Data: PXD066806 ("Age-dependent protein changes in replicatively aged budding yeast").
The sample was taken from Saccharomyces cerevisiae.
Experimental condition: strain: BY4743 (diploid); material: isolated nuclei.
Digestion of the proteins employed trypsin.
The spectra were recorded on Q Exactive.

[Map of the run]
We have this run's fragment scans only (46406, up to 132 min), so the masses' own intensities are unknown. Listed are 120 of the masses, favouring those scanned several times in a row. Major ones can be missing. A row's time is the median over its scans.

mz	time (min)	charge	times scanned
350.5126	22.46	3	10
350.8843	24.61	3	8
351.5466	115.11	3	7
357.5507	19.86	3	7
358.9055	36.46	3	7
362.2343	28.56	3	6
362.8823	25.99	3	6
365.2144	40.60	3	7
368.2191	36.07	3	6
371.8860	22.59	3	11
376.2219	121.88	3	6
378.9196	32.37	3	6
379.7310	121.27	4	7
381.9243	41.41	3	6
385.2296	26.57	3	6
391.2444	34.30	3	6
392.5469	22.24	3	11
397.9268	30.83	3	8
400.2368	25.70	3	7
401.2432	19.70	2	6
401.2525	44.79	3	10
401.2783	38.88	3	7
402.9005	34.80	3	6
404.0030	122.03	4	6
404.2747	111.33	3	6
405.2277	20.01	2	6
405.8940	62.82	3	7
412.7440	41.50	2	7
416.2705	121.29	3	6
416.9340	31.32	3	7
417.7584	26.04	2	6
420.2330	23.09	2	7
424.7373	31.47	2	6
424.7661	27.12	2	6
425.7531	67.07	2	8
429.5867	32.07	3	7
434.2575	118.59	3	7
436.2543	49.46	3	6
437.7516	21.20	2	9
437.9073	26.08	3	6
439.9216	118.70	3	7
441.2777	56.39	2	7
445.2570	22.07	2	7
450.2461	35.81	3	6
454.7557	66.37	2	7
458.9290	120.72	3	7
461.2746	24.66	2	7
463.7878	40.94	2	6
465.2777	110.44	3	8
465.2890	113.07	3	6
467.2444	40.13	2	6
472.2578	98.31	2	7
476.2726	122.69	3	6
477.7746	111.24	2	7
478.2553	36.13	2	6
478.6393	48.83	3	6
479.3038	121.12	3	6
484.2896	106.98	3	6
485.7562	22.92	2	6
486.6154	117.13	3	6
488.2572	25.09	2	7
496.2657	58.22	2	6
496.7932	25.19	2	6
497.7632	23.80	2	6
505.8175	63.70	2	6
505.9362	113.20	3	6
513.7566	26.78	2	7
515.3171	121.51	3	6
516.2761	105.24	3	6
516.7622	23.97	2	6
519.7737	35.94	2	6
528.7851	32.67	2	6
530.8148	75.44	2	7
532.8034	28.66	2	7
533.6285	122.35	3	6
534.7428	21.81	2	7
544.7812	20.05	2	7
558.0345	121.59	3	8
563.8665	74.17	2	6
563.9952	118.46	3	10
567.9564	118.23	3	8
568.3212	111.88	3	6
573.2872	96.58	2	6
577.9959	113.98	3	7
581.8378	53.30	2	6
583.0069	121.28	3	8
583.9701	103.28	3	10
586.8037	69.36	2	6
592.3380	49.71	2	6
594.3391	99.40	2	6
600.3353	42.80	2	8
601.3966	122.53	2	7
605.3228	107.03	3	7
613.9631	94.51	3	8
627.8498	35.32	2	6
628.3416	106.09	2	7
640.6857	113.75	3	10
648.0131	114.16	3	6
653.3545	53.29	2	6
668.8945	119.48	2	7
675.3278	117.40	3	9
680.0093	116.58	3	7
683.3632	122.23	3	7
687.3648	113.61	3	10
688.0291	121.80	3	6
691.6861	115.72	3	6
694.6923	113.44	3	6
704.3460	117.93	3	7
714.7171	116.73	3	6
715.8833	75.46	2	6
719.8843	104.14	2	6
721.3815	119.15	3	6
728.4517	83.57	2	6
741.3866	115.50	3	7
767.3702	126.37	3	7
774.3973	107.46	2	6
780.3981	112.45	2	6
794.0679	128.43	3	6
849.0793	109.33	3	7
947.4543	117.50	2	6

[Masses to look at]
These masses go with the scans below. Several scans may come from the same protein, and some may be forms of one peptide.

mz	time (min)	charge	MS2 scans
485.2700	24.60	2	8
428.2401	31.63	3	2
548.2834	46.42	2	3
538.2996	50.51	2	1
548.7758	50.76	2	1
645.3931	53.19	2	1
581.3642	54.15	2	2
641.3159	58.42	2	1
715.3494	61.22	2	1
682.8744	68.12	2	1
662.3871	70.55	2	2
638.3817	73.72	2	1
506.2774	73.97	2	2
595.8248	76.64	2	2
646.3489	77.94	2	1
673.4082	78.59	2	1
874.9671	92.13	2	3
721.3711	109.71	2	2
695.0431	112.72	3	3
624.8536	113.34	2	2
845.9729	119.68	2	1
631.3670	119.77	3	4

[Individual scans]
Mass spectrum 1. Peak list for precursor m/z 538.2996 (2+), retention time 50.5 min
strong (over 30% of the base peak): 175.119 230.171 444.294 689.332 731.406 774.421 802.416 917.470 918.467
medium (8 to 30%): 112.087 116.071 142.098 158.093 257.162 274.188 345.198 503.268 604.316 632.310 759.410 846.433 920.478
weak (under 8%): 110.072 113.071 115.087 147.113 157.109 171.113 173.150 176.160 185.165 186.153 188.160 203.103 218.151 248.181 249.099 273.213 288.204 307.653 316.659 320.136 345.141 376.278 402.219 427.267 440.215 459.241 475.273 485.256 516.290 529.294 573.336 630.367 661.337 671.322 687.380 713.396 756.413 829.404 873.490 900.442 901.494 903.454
Peptide call: (tmt)-DGTEGLVR
Conf.: almost certain
Protein: ATP synthase subunit beta, mitochondrial (ATP2, P00830)
Annotation:
- b_5, 689.33
- y_1, 175.12
- y_7, 731.41
- b_6, 802.42
- a_6, 774.42
- intact tag, 230.17
- y_4, 444.29
- b_4, 632.31
- y_1-NH3, 158.09
- b_1, 345.20
- y_2-NH3, 257.16
- b_3, 503.27
- y_2, 274.19
- imm(R-NH3), 112.09
- a_4, 604.32
- b_3-H2O, 485.26
- b_2, 402.22
- a_3, 475.27
- y_5, 573.34
- a_5, 661.34
- precursor-H2O++, 529.29
- b_5-H2O, 671.32
- y_1-H2O, 157.11
- y_7-H2O, 713.40
- int. GL, 171.11
- int. GTEG, 345.14
- y_4-NH3, 427.27

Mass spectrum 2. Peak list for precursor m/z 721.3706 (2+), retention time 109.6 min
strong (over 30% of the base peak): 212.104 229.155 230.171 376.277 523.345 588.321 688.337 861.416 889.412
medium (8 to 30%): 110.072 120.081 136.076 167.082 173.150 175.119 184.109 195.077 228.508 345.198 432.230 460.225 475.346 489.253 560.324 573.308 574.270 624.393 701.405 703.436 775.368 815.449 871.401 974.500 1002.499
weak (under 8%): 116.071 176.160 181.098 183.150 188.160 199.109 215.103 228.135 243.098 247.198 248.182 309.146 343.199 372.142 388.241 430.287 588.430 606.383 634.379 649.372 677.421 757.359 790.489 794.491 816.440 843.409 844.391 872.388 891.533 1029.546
Peptide call: (tmt)-DDIDSNIPNPL
Conf.: almost certain
Protein: Vacuolar transporter chaperone 3 complex subunit 3 (VTC3, Q02725)
Annotation:
- y_2, 229.16
- intact tag, 230.17
- b_6, 889.41
- b_4, 688.34
- a_6, 861.42
- b_2, 460.23
- b_5, 775.37
- b_6-H2O, 871.40
- a_7, 974.50
- b_7, 1002.50
- b_3, 573.31
- b_1, 345.20
- a_2, 432.23
- b_5-H2O, 757.36
- y_3, 343.20
- b_6-NH3, 872.39

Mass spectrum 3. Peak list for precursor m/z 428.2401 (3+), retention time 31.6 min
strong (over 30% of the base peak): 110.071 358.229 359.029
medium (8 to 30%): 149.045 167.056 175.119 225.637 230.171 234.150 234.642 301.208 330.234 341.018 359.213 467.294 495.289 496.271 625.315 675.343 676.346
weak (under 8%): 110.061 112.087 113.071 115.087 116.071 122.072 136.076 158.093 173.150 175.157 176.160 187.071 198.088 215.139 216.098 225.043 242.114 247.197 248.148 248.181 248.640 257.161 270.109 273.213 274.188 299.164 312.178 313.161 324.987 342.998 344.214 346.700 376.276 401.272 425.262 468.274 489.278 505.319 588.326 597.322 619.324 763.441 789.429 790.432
Peptide call: (tmt)-QHLGENTVR
Conf.: almost certain
Protein: ATP synthase subunit beta, mitochondrial (ATP2, P00830)
Annotation:
- imm(H), 110.07
- b_1, 358.23
- intact tag, 230.17
- y_1, 175.12
- b_2, 495.29
- a_1, 330.23
- y_6, 675.34
- a_2, 467.29
- b_2++, 248.15
- y_1-NH3, 158.09
- y_4, 489.28
- imm(R-NH3), 112.09
- y_2-NH3, 257.16
- y_2, 274.19

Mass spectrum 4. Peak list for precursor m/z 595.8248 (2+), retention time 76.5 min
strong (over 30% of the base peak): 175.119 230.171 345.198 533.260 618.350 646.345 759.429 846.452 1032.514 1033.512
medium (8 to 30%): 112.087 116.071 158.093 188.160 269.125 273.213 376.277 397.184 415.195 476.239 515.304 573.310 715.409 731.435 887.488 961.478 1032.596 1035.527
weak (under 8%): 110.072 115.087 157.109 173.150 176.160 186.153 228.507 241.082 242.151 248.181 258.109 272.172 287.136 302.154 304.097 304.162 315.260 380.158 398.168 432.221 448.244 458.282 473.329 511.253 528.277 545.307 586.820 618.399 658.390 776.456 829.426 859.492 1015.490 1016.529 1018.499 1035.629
Peptide call: (tmt)-DMGLLQER
Conf.: almost certain
Protein: ATP synthase subunit beta, mitochondrial (ATP2, P00830)
Annotation:
- b_4, 646.35
- y_7, 846.45
- y_1, 175.12
- intact tag, 230.17
- b_3, 533.26
- b_5, 759.43
- b_1, 345.20
- a_4, 618.35
- y_1-NH3, 158.09
- b_6, 887.49
- y_6, 715.41
- imm(R-NH3), 112.09
- a_5, 731.44
- b_2, 476.24
- y_3-NH3, 415.20
- a_2, 448.24
- int. MGL, 302.15
- y_4, 545.31
- int. LQ, 242.15
- y_2-NH3, 287.14
- y_3, 432.22
- y_2, 304.16
- int. QE, 258.11
- y_5, 658.39
- precursor-H2O++, 586.82
- b_7, 1016.53
- y_4-NH3, 528.28
- a_6, 859.49
- y_1-H2O, 157.11
- y_7-NH3, 829.43

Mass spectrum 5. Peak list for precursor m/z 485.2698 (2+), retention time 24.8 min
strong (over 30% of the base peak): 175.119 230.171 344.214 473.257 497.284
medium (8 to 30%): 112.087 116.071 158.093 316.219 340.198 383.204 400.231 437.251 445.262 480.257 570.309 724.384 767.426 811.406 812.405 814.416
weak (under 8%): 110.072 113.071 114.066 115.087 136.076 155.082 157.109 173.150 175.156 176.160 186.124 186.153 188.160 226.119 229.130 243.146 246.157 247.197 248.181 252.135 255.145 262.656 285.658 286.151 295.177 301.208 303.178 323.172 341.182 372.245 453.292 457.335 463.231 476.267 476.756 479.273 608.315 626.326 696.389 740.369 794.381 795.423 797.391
Peptide call: (tmt)-NEPPGAR
Conf.: almost certain
Protein: ATP synthase subunit beta, mitochondrial (ATP2, P00830)
Annotation:
- y_5, 497.28
- b_2, 473.26
- y_1, 175.12
- intact tag, 230.17
- b_1, 344.21
- a_2, 445.26
- y_5-NH3, 480.26
- b_3, 570.31
- b_5, 724.38
- y_1-NH3, 158.09
- y_4-NH3, 383.20
- imm(R-NH3), 112.09
- a_6, 767.43
- a_1, 316.22
- y_4, 400.23
- int. PGA, 226.12
- int. PPGA, 323.17
- y_6, 626.33
- a_5, 696.39
- y_2-NH3, 229.13
- precursor-NH3++, 476.76
- int. PG, 155.08
- b_6, 795.42
- int. PPG, 252.14
- y_1-H2O, 157.11
- y_6-H2O, 608.32
- y_2, 246.16
- y_3-NH3, 286.15
- precursor-H2O++, 476.27
- y_3, 303.18

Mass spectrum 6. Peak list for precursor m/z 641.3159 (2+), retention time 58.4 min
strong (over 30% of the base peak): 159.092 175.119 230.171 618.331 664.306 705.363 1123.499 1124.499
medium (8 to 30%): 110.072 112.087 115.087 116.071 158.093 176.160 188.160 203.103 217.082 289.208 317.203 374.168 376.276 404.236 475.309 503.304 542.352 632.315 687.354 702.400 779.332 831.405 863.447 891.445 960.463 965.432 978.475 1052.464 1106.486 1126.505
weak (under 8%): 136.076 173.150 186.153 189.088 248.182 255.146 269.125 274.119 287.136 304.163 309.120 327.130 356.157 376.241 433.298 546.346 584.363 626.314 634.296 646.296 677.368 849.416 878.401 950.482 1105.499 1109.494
Peptide call: (tmt)-SSVDSWSER
Conf.: almost certain
Protein: Vacuolar transporter chaperone 3 complex subunit 3 (VTC3, Q02725)
Annotation:
- b_4, 618.33
- y_5, 664.31
- intact tag, 230.17
- y_1, 175.12
- b_5, 705.36
- imm(W), 159.09
- b_2, 404.24
- y_1-NH3, 158.09
- a_6, 863.45
- y_3-NH3, 374.17
- b_1, 317.20
- y_8, 965.43
- imm(R-NH3), 112.09
- int. SE, 217.08
- precursor-H2O++, 632.32
- b_3, 503.30
- b_6, 891.45
- b_7-H2O, 960.46
- b_5-H2O, 687.35
- a_3, 475.31
- b_7, 978.48
- a_1, 289.21
- y_6, 779.33
- y_5-H2O, 646.30
- int. SE-CO, 189.09
- a_2, 376.24
- y_2-NH3, 287.14
- int. SW, 274.12
- y_2, 304.16
- a_5, 677.37
- a_7, 950.48
- y_7, 878.40

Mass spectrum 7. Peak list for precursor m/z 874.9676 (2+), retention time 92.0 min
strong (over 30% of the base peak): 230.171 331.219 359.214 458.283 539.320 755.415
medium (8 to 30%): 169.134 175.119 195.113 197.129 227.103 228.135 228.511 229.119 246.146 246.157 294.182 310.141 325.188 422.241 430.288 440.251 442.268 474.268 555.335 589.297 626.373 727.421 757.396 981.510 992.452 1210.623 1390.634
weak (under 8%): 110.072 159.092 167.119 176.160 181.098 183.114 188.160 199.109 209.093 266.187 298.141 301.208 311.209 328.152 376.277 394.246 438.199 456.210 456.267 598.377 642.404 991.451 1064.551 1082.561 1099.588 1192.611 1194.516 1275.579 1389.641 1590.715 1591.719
Peptide call: (tmt)-EVPAEPETQPPVQV
Conf.: almost certain
Protein: Vesicle-associated membrane protein-associated protein SCS2 (SCS2, P40075)
Annotation:
- y_5, 539.32
- b_5, 755.42
- b_2, 458.28
- b_1, 359.21
- intact tag, 230.17
- a_1, 331.22
- int. QPPV, 422.24
- int. PPV, 294.18
- b_4, 626.37
- y_2-H2O, 228.14
- y_2-NH3, 229.12
- a_5, 727.42
- a_2, 430.29
- int. VP-CO, 169.13
- int. PVQ, 325.19
- y_2, 246.15
- y_4, 442.27
- int. EP, 227.10
- int. PET-H2O, 310.14
- b_3, 555.34
- int. PP, 195.11
- b_7, 981.51
- int. VP, 197.13
- b_9, 1210.62
- b_8, 1082.56
- b_8-H2O, 1064.55
- int. PETQ, 456.21
- b_9-H2O, 1192.61
- int. PAE, 298.14
- int. PP-CO, 167.12
- int. EP-CO, 199.11
- a_4, 598.38
- int. PET, 328.15
- int. EP-H2O, 209.09

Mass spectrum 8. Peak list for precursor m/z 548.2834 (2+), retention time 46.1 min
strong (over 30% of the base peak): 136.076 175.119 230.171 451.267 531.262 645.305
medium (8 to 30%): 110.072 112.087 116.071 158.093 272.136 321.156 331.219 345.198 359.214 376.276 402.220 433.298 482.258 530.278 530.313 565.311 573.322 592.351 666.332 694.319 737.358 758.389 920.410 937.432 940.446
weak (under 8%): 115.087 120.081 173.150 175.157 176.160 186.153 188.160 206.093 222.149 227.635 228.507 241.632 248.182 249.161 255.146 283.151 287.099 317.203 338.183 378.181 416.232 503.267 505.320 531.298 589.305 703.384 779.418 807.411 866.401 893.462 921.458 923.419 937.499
Peptide call: (tmt)-EGNDLYR
Conf.: almost certain
Protein: ATP synthase subunit beta, mitochondrial (ATP2, P00830)
Annotation:
- b_4, 645.31
- intact tag, 230.17
- y_1, 175.12
- imm(Y), 136.08
- y_3, 451.27
- y_1-NH3, 158.09
- b_5, 758.39
- y_6, 737.36
- imm(R-NH3), 112.09
- b_3, 530.28
- y_2-NH3, 321.16
- b_1, 359.21
- a_1, 331.22
- int. GND, 287.10
- b_2, 416.23
- y_2, 338.18
- b_6, 921.46
- a_6, 893.46

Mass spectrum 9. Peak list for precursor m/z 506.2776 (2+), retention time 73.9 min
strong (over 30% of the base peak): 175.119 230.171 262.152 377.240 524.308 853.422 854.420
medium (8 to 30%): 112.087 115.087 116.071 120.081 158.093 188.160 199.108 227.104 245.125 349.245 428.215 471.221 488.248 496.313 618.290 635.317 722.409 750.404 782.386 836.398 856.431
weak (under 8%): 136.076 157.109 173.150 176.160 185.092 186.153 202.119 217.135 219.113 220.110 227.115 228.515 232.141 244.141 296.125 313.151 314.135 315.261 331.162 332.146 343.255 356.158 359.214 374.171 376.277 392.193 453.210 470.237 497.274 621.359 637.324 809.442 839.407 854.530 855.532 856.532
Peptide call: no confident match

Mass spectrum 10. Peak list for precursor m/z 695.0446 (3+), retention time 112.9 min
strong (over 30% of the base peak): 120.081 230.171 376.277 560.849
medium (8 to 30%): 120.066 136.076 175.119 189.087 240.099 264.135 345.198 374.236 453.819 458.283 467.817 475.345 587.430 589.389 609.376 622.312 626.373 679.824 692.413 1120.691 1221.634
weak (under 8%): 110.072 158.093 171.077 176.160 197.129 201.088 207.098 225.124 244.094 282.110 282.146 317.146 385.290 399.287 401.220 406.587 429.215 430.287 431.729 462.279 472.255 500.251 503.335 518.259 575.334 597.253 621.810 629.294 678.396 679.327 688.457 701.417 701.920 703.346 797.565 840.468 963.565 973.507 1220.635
Peptide call: (tmt)-K(tmt)PIHADPPSFAEQST
Conf.: almost certain
Protein: ATP synthase subunit beta, mitochondrial (ATP2, P00830)
Annotation:
- b_6++, 560.85
- imm(F), 120.08
- intact tag, 230.17
- b_6, 1120.69
- b_1, 587.43
- b_4++, 467.82
- b_7++, 609.38
- y_1, 120.07
- b_9-H2O++, 692.41
- y_2-H2O, 189.09
- int. PPS-H2O, 264.14
- imm(H), 110.07
- b_5++, 503.34
- int. PPS, 282.15
- y_2, 207.10
- b_9++ 13C, 701.92
- b_9++, 701.42
- int. PPSF, 429.22
- int. PPSFAE, 629.29
- b_3++, 399.29
- y_3-H2O, 317.15
- b_3, 797.57
- int. PPSFA, 500.25

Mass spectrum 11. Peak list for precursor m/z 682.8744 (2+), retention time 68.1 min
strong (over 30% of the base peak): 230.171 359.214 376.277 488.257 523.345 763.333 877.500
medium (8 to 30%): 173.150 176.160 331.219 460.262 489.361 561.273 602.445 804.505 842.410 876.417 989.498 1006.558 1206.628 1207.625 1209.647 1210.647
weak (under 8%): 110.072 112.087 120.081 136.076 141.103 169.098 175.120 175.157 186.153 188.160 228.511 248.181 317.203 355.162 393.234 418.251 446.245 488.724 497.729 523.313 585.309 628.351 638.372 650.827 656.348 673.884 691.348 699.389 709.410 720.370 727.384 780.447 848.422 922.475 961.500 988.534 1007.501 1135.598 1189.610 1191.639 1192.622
Peptide call: (tmt)-EEPAADFK(tmt)
Conf.: almost certain
Protein: Vesicle-associated membrane protein-associated protein SCS2 (SCS2, P40075)
Annotation:
- intact tag, 230.17
- y_1, 376.28
- y_2, 523.35
- b_1, 359.21
- b_2, 488.26
- y_6, 877.50
- b_6, 842.41
- a_1, 331.22
- a_2, 460.26
- y_3, 638.37
- b_4, 656.35
- y_4, 709.41
- b_5, 727.38
- a_4, 628.35
- y_5, 780.45
- y_7-H2O, 988.53
- int. PA, 169.10
- int. PAAD, 355.16
- a_5, 699.39
- b_3, 585.31
- imm(F), 120.08
- int. PA-CO, 141.10

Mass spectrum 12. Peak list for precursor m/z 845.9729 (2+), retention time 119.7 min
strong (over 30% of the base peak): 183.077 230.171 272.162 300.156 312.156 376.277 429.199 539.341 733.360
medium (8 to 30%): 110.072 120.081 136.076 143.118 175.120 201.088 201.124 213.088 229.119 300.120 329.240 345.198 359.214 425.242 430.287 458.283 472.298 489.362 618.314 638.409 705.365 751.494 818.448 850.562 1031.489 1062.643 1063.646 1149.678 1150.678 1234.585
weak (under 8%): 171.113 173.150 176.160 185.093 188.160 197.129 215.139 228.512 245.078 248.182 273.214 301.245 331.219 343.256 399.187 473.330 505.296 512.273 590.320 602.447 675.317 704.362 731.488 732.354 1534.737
Peptide call: (ac)-SAVEISPDVLVYK(tmt)
Conf.: almost certain
Protein: Vesicle-associated membrane protein-associated protein SCS2 (SCS2, P40075)
Annotation:
- intact tag, 230.17
- b_3, 300.16
- y_1, 376.28
- y_2, 539.34
- b_2-H2O, 183.08
- a_3, 272.16
- int. PDV, 312.16
- b_4, 429.20
- y_3, 638.41
- b_2, 201.09
- y_4, 751.49
- imm(Y), 136.08
- y_7, 1062.64
- int. SPD, 300.12
- int. PDVL, 425.24
- y_5, 850.56
- y_8, 1149.68
- int. SPDV, 399.19

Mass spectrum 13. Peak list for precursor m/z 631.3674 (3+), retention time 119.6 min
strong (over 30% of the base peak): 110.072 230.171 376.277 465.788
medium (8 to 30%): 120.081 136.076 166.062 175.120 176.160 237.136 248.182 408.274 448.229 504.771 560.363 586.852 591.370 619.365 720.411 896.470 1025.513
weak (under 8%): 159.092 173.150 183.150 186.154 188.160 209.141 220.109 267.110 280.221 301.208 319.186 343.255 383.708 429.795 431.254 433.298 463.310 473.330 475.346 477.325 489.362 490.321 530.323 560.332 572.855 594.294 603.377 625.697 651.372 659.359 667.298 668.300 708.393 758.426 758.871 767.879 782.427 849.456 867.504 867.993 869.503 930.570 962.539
Peptide call: (tmt)-K(tmt)LDDLEENTK(tmt)
Conf.: almost certain
Protein: Vacuolar transporter chaperone 3 complex subunit 3 (VTC3, Q02725)
Annotation:
- intact tag, 230.17
- b_4++, 465.79
- y_1, 376.28
- b_3++, 408.27
- b_6++, 586.85
- y_3, 591.37
- y_4, 720.41
- b_4, 930.57
- y_6, 962.54
- y_2, 477.33
- b_7++, 651.37
- b_8++, 708.39
- precursor-NH3+++, 625.70
- y_5, 849.46

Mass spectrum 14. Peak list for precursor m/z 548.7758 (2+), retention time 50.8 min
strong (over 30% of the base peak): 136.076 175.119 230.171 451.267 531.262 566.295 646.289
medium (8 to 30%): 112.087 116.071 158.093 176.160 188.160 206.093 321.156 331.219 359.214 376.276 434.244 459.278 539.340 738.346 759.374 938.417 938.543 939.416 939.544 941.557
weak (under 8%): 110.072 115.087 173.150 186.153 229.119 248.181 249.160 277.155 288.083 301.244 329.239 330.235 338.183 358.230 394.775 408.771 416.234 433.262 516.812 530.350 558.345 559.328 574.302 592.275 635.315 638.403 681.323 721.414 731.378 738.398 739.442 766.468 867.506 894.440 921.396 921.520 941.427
Compared with scan 8, the neutral mass is about 0.98 Da heavier. The peaks in common include that scan's b_1, b_2, y_1, y_2 and y_3. Shifted by that mass: scan 8's b_3 to 531.26, b_4 to 646.29, b_5 to 759.37, y_6 to 738.35.
Peptide call: (tmt)-EGN(deam)DLYR
Conf.: almost certain
Protein: ATP synthase subunit beta, mitochondrial (ATP2, P00830)
Annotation:
- b_4, 646.29
- intact tag, 230.17
- y_1, 175.12
- imm(Y), 136.08
- y_3, 451.27
- y_4, 566.30
- b_3, 531.26
- b_5, 759.37
- y_1-NH3, 158.09
- y_2-NH3, 321.16
- b_1, 359.21
- a_1, 331.22
- y_6, 738.35
- y_3-NH3, 434.24
- imm(R-NH3), 112.09
- a_5, 731.38
- int. LY-CO, 249.16
- y_2, 338.18
- b_2, 416.23
- int. GN(deam)D, 288.08
- y_5, 681.32
- int. LY, 277.16
- int. DL, 229.12

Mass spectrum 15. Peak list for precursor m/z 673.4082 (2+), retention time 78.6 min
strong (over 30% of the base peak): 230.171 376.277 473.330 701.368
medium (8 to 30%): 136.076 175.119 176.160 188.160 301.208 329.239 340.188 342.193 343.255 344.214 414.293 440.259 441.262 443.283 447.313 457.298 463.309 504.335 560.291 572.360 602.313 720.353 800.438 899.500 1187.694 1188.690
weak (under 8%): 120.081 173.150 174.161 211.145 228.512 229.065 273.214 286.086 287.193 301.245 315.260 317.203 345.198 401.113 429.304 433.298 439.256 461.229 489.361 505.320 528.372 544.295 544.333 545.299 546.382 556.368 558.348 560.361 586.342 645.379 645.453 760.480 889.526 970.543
Peptide call: (tmt)-GGIEDVVAK(tmt)
Conf.: almost certain
Protein: ATP synthase subunit beta, mitochondrial (ATP2, P00830)
Annotation:
- intact tag, 230.17
- y_1, 376.28
- b_5, 701.37
- b_6, 800.44
- b_2, 344.21
- y_2, 447.31
- b_7, 899.50
- b_3, 457.30
- y_4, 645.45
- y_3-H2O, 528.37
- b_4, 586.34
- b_1, 287.19
- a_4, 558.35
- y_3, 546.38
- y_5, 760.48
- a_3, 429.30
- b_8, 970.54
- y_6, 889.53

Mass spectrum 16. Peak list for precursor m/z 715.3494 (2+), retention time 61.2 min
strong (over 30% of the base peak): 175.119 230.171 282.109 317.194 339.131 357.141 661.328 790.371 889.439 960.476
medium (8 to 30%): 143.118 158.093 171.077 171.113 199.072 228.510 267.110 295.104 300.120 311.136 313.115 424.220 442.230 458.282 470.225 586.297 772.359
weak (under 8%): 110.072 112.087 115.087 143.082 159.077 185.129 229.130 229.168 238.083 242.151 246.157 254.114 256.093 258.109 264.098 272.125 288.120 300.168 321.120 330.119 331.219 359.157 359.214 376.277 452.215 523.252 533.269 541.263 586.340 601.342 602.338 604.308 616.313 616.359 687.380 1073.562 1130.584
Peptide call: no peptide assigned

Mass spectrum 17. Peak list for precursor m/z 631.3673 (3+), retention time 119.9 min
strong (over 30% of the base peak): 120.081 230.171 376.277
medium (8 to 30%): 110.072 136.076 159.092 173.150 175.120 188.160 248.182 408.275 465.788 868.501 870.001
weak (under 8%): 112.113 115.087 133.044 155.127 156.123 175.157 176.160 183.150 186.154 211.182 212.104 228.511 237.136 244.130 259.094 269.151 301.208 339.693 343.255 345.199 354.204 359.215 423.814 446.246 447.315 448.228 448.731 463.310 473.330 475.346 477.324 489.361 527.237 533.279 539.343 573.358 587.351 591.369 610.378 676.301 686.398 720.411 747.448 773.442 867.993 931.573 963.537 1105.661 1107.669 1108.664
The same precursor as scan 13 and at about the same time. Recurring here: that scan's b_3++, b_4++, y_1, y_2, y_3 and y_4.
Peptide call: (tmt)-K(tmt)LDDLEENTK(tmt)
Conf.: almost certain
Protein: Vacuolar transporter chaperone 3 complex subunit 3 (VTC3, Q02725)
Annotation:
- intact tag, 230.17
- y_1, 376.28
- b_4++, 465.79
- b_3++, 408.28
- y_3, 591.37
- y_2, 477.32
- y_3-H2O, 573.36
- y_4, 720.41

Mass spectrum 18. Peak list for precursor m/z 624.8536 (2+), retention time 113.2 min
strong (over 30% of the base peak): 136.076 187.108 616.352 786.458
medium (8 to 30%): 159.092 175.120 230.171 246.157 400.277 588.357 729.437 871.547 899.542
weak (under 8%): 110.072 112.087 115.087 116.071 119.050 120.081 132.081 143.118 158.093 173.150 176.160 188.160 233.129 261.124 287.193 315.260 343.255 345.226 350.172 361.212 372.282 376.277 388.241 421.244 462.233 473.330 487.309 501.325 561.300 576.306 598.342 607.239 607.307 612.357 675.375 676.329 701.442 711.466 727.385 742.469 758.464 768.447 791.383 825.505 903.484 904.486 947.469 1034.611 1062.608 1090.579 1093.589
Peptide call: (tmt)-GISELGIYPA
Conf.: almost certain
Protein: ATP synthase subunit beta, mitochondrial (ATP2, P00830)
Annotation:
- b_6, 786.46
- y_2, 187.11
- imm(Y), 136.08
- b_4, 616.35
- intact tag, 230.17
- b_5, 729.44
- a_7, 871.55
- b_7, 899.54
- a_4, 588.36
- b_2, 400.28
- b_3, 487.31
- a_5, 701.44
- a_2, 372.28
- b_1, 287.19
- y_3, 350.17
- a_6, 758.46
- int. YP, 261.12
- int. YP-CO, 233.13
- b_6-H2O, 768.45
- a_8, 1034.61
- b_4-H2O, 598.34
- b_8, 1062.61

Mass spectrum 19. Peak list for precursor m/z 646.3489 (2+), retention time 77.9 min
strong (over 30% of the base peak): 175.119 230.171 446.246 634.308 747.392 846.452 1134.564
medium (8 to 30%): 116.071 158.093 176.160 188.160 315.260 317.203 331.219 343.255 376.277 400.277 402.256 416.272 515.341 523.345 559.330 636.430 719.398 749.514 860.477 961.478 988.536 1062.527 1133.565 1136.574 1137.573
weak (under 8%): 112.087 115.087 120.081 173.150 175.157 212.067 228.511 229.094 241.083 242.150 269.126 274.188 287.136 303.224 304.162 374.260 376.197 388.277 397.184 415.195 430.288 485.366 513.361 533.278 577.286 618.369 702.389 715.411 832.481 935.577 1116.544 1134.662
Compared with scan 4, this peptide measures about 101.05 Da heavier. The peaks in common include scan 4's y_1, y_2, y_6 and y_7. Shifted by that mass: scan 4's b_1 to 446.25 (b_2 here), b_2 to 577.29 (b_3 here), b_3 to 634.31 (b_4 here), b_4 to 747.39 (b_5 here), b_5 to 860.48 (b_6 here).
Peptide call: (tmt)-TDMGLLQER
Conf.: almost certain
Protein: ATP synthase subunit beta, mitochondrial (ATP2, P00830)
Annotation:
- intact tag, 230.17
- y_1, 175.12
- b_5, 747.39
- y_7, 846.45
- b_4, 634.31
- b_2, 446.25
- a_5, 719.40
- b_6, 860.48
- y_1-NH3, 158.09
- b_1, 331.22
- y_8, 961.48
- b_7, 988.54
- b_3, 577.29
- a_1, 303.22
- y_6, 715.41
- y_2-NH3, 287.14
- imm(R-NH3), 112.09
- a_6, 832.48
- y_2, 304.16
- y_3-NH3, 415.20

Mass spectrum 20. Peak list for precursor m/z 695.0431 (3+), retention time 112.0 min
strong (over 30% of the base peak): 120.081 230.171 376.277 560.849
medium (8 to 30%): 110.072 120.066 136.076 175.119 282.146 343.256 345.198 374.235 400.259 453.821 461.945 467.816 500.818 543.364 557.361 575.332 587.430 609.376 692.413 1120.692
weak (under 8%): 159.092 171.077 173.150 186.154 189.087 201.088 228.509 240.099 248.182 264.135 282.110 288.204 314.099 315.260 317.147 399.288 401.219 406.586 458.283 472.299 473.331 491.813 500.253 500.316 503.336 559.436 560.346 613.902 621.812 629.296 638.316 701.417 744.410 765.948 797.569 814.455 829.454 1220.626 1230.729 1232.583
The same precursor as scan 10. Recurring here: that scan's b_3++, b_4++, b_5++, b_6, b_6++, b_7++, b_9++ and y_1.
Peptide call: (tmt)-K(tmt)PIHADPPSFAEQST
Conf.: almost certain
Protein: ATP synthase subunit beta, mitochondrial (ATP2, P00830)
Annotation:
- b_6++, 560.85
- intact tag, 230.17
- imm(F), 120.08
- b_6, 1120.69
- b_1, 587.43
- b_9-H2O++, 692.41
- b_4++, 467.82
- b_7++, 609.38
- imm(H), 110.07
- y_1, 120.07
- int. PPS, 282.15
- y_2-H2O, 189.09
- b_5++, 503.34
- b_3++, 399.29
- int. PPS-H2O, 264.14
- int. PPSFA, 500.25
- b_9++, 701.42
- int. PPSFAE, 629.30
- b_10-H2O++, 765.95
- b_3, 797.57
- a_1, 559.44
- y_3-H2O, 317.15

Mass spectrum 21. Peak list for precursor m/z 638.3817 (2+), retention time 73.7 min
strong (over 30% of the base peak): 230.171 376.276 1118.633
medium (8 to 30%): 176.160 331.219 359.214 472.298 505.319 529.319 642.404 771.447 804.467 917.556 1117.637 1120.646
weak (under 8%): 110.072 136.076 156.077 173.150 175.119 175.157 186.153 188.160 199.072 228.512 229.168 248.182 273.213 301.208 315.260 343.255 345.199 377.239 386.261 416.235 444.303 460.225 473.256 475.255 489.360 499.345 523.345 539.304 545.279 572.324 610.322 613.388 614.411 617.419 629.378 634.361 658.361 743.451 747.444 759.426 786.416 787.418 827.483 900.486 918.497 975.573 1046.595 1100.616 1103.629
Peptide call: (tmt)-ELGLEEK(tmt)
Conf.: almost certain
Protein: Small ribosomal subunit protein mS35 (RSM24, Q03976)
Annotation:
- intact tag, 230.17
- y_1, 376.28
- b_1, 359.21
- a_1, 331.22
- b_3, 529.32
- y_5, 804.47
- b_5, 771.45
- y_2, 505.32
- y_6, 917.56
- b_4, 642.40
- b_2, 472.30
- y_3, 634.36
- b_6, 900.49
- a_4, 614.41
- y_4, 747.44
- a_2, 444.30
- a_5, 743.45
- precursor-H2O++, 629.38

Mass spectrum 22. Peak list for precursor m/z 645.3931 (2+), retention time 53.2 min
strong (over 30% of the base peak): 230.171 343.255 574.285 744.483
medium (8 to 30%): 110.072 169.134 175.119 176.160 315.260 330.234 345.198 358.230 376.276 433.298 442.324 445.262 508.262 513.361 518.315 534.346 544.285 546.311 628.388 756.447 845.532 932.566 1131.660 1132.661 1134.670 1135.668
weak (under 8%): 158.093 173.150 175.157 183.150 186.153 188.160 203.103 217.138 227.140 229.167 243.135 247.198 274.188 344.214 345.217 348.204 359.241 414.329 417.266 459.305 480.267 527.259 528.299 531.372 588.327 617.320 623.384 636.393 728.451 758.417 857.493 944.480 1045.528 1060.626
Peptide call: (tmt)-QSTPITGK(tmt)
Conf.: almost certain
Protein: ATP synthase subunit beta, mitochondrial (ATP2, P00830)
Annotation:
- intact tag, 230.17
- y_5, 744.48
- y_3, 534.35
- b_3, 546.31
- b_2, 445.26
- b_1, 358.23
- y_2, 433.30
- y_7, 932.57
- y_1, 376.28
- a_1, 330.23
- a_3, 518.32
- b_5, 756.45
- y_6, 845.53
- b_3-H2O, 528.30
- a_2, 417.27
- a_5, 728.45
- b_6, 857.49
- precursor-H2O++, 636.39

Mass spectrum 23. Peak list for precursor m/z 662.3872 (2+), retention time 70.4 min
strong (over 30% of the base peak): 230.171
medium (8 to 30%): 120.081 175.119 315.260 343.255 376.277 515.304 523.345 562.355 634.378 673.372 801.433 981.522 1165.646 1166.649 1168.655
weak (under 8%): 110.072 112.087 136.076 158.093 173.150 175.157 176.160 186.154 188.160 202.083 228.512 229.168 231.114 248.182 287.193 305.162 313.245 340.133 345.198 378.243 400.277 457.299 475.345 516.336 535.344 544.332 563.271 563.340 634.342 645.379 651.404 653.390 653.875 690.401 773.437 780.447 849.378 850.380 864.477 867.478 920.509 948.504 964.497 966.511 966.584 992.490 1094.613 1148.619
Peptide call: (tmt)-INSEQFK(tmt)
Conf.: almost certain
Protein: Vacuolar transporter chaperone 3 complex subunit 3 (VTC3, Q02725)
Annotation:
- intact tag, 230.17
- y_1, 376.28
- imm(F), 120.08
- y_6, 981.52
- a_1, 315.26
- b_4, 673.37
- y_2, 523.35
- b_1, 343.26
- b_5, 801.43
- y_3-NH3, 634.38
- y_3, 651.40
- b_2, 457.30
- a_4, 645.38
- y_5, 867.48
- b_3, 544.33
- y_4, 780.45
- precursor-NH3++, 653.88
- b_6, 948.50
- a_3, 516.34
- precursor-H2O++, 653.39
- a_5, 773.44
- a_6, 920.51
- y_6-NH3, 964.50

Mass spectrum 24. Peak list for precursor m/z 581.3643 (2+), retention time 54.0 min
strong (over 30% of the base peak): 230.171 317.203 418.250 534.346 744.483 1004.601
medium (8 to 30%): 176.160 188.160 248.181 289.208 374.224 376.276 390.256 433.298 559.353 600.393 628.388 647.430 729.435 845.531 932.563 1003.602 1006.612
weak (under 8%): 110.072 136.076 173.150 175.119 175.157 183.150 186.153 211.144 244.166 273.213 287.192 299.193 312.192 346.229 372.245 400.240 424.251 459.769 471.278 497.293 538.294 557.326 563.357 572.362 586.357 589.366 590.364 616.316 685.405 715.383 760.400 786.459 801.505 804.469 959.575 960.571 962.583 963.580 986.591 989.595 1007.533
Against scan 22, the neutral mass is about 128.06 Da lighter. Shared peaks include scan 22's y_1, y_2, y_3, y_5 and y_6. Shifted by that mass: scan 22's b_2 to 317.20 (b_1 here), b_3 to 418.25 (b_2 here), b_5 to 628.39 (b_4 here), b_6 to 729.44 (b_5 here).
Peptide call: (tmt)-STPITGK(tmt)
Conf.: almost certain
Protein: ATP synthase subunit beta, mitochondrial (ATP2, P00830)
Annotation:
- intact tag, 230.17
- y_5, 744.48
- y_3, 534.35
- b_2, 418.25
- b_1, 317.20
- y_2, 433.30
- a_2, 390.26
- y_1, 376.28
- y_6, 845.53
- b_4, 628.39
- a_1, 289.21
- a_4, 600.39
- y_4, 647.43
- b_5, 729.44
- int. PI-CO, 183.15
- b_2-H2O, 400.24
- precursor-H2O++, 572.36
- b_6, 786.46
- int. PI, 211.14
- int. TPI, 312.19
- b_3-H2O, 497.29

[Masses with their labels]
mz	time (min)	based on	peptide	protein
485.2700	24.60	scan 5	(tmt)-NEPPGAR	ATP2
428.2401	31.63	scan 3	(tmt)-QHLGENTVR	ATP2
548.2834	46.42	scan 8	(tmt)-EGNDLYR	ATP2
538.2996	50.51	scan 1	(tmt)-DGTEGLVR	ATP2
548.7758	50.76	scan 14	(tmt)-EGN(deam)DLYR	ATP2
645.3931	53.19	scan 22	(tmt)-QSTPITGK(tmt)	ATP2
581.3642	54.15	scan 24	(tmt)-STPITGK(tmt)	ATP2
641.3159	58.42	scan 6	(tmt)-SSVDSWSER	VTC3
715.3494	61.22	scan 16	unassigned	-
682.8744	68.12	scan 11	(tmt)-EEPAADFK(tmt)	SCS2
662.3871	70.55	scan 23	(tmt)-INSEQFK(tmt)	VTC3
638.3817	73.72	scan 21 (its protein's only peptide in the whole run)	(tmt)-ELGLEEK(tmt)	RSM24 (rests on one peptide)
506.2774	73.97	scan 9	unassigned	-
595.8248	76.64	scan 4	(tmt)-DMGLLQER	ATP2
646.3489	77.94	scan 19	(tmt)-TDMGLLQER	ATP2
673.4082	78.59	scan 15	(tmt)-GGIEDVVAK(tmt)	ATP2
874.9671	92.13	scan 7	(tmt)-EVPAEPETQPPVQV	SCS2
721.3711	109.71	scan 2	(tmt)-DDIDSNIPNPL	VTC3
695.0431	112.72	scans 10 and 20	(tmt)-K(tmt)PIHADPPSFAEQST	ATP2
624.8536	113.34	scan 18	(tmt)-GISELGIYPA	ATP2
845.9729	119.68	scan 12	(ac)-SAVEISPDVLVYK(tmt)	SCS2
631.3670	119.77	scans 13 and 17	(tmt)-K(tmt)LDDLEENTK(tmt)	VTC3

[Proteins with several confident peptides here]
- Scans 1, 3, 4, 5, 8, 10, 14, 15, 18, 19, 20, 22 and 24: 11 peptides of ATP synthase subunit beta, mitochondrial (ATP2, P00830). These scans cover residues 38-45, 85-93, 98-105, 148-162, 226-232, 256-262, 320-328, 371-380 and 494-502 of its 511 residues.
- Scans 2, 6, 13, 17 and 23: 4 peptides of Vacuolar transporter chaperone 3 complex subunit 3 (VTC3, Q02725). These scans cover residues 39-47, 77-86, 94-100 and 466-476 of its 835 residues.
- Scans 7, 11 and 12: 3 peptides of Vesicle-associated membrane protein-associated protein SCS2 (SCS2, P40075). These scans cover residues 2-14, 73-80 and 166-179 of its 244 residues.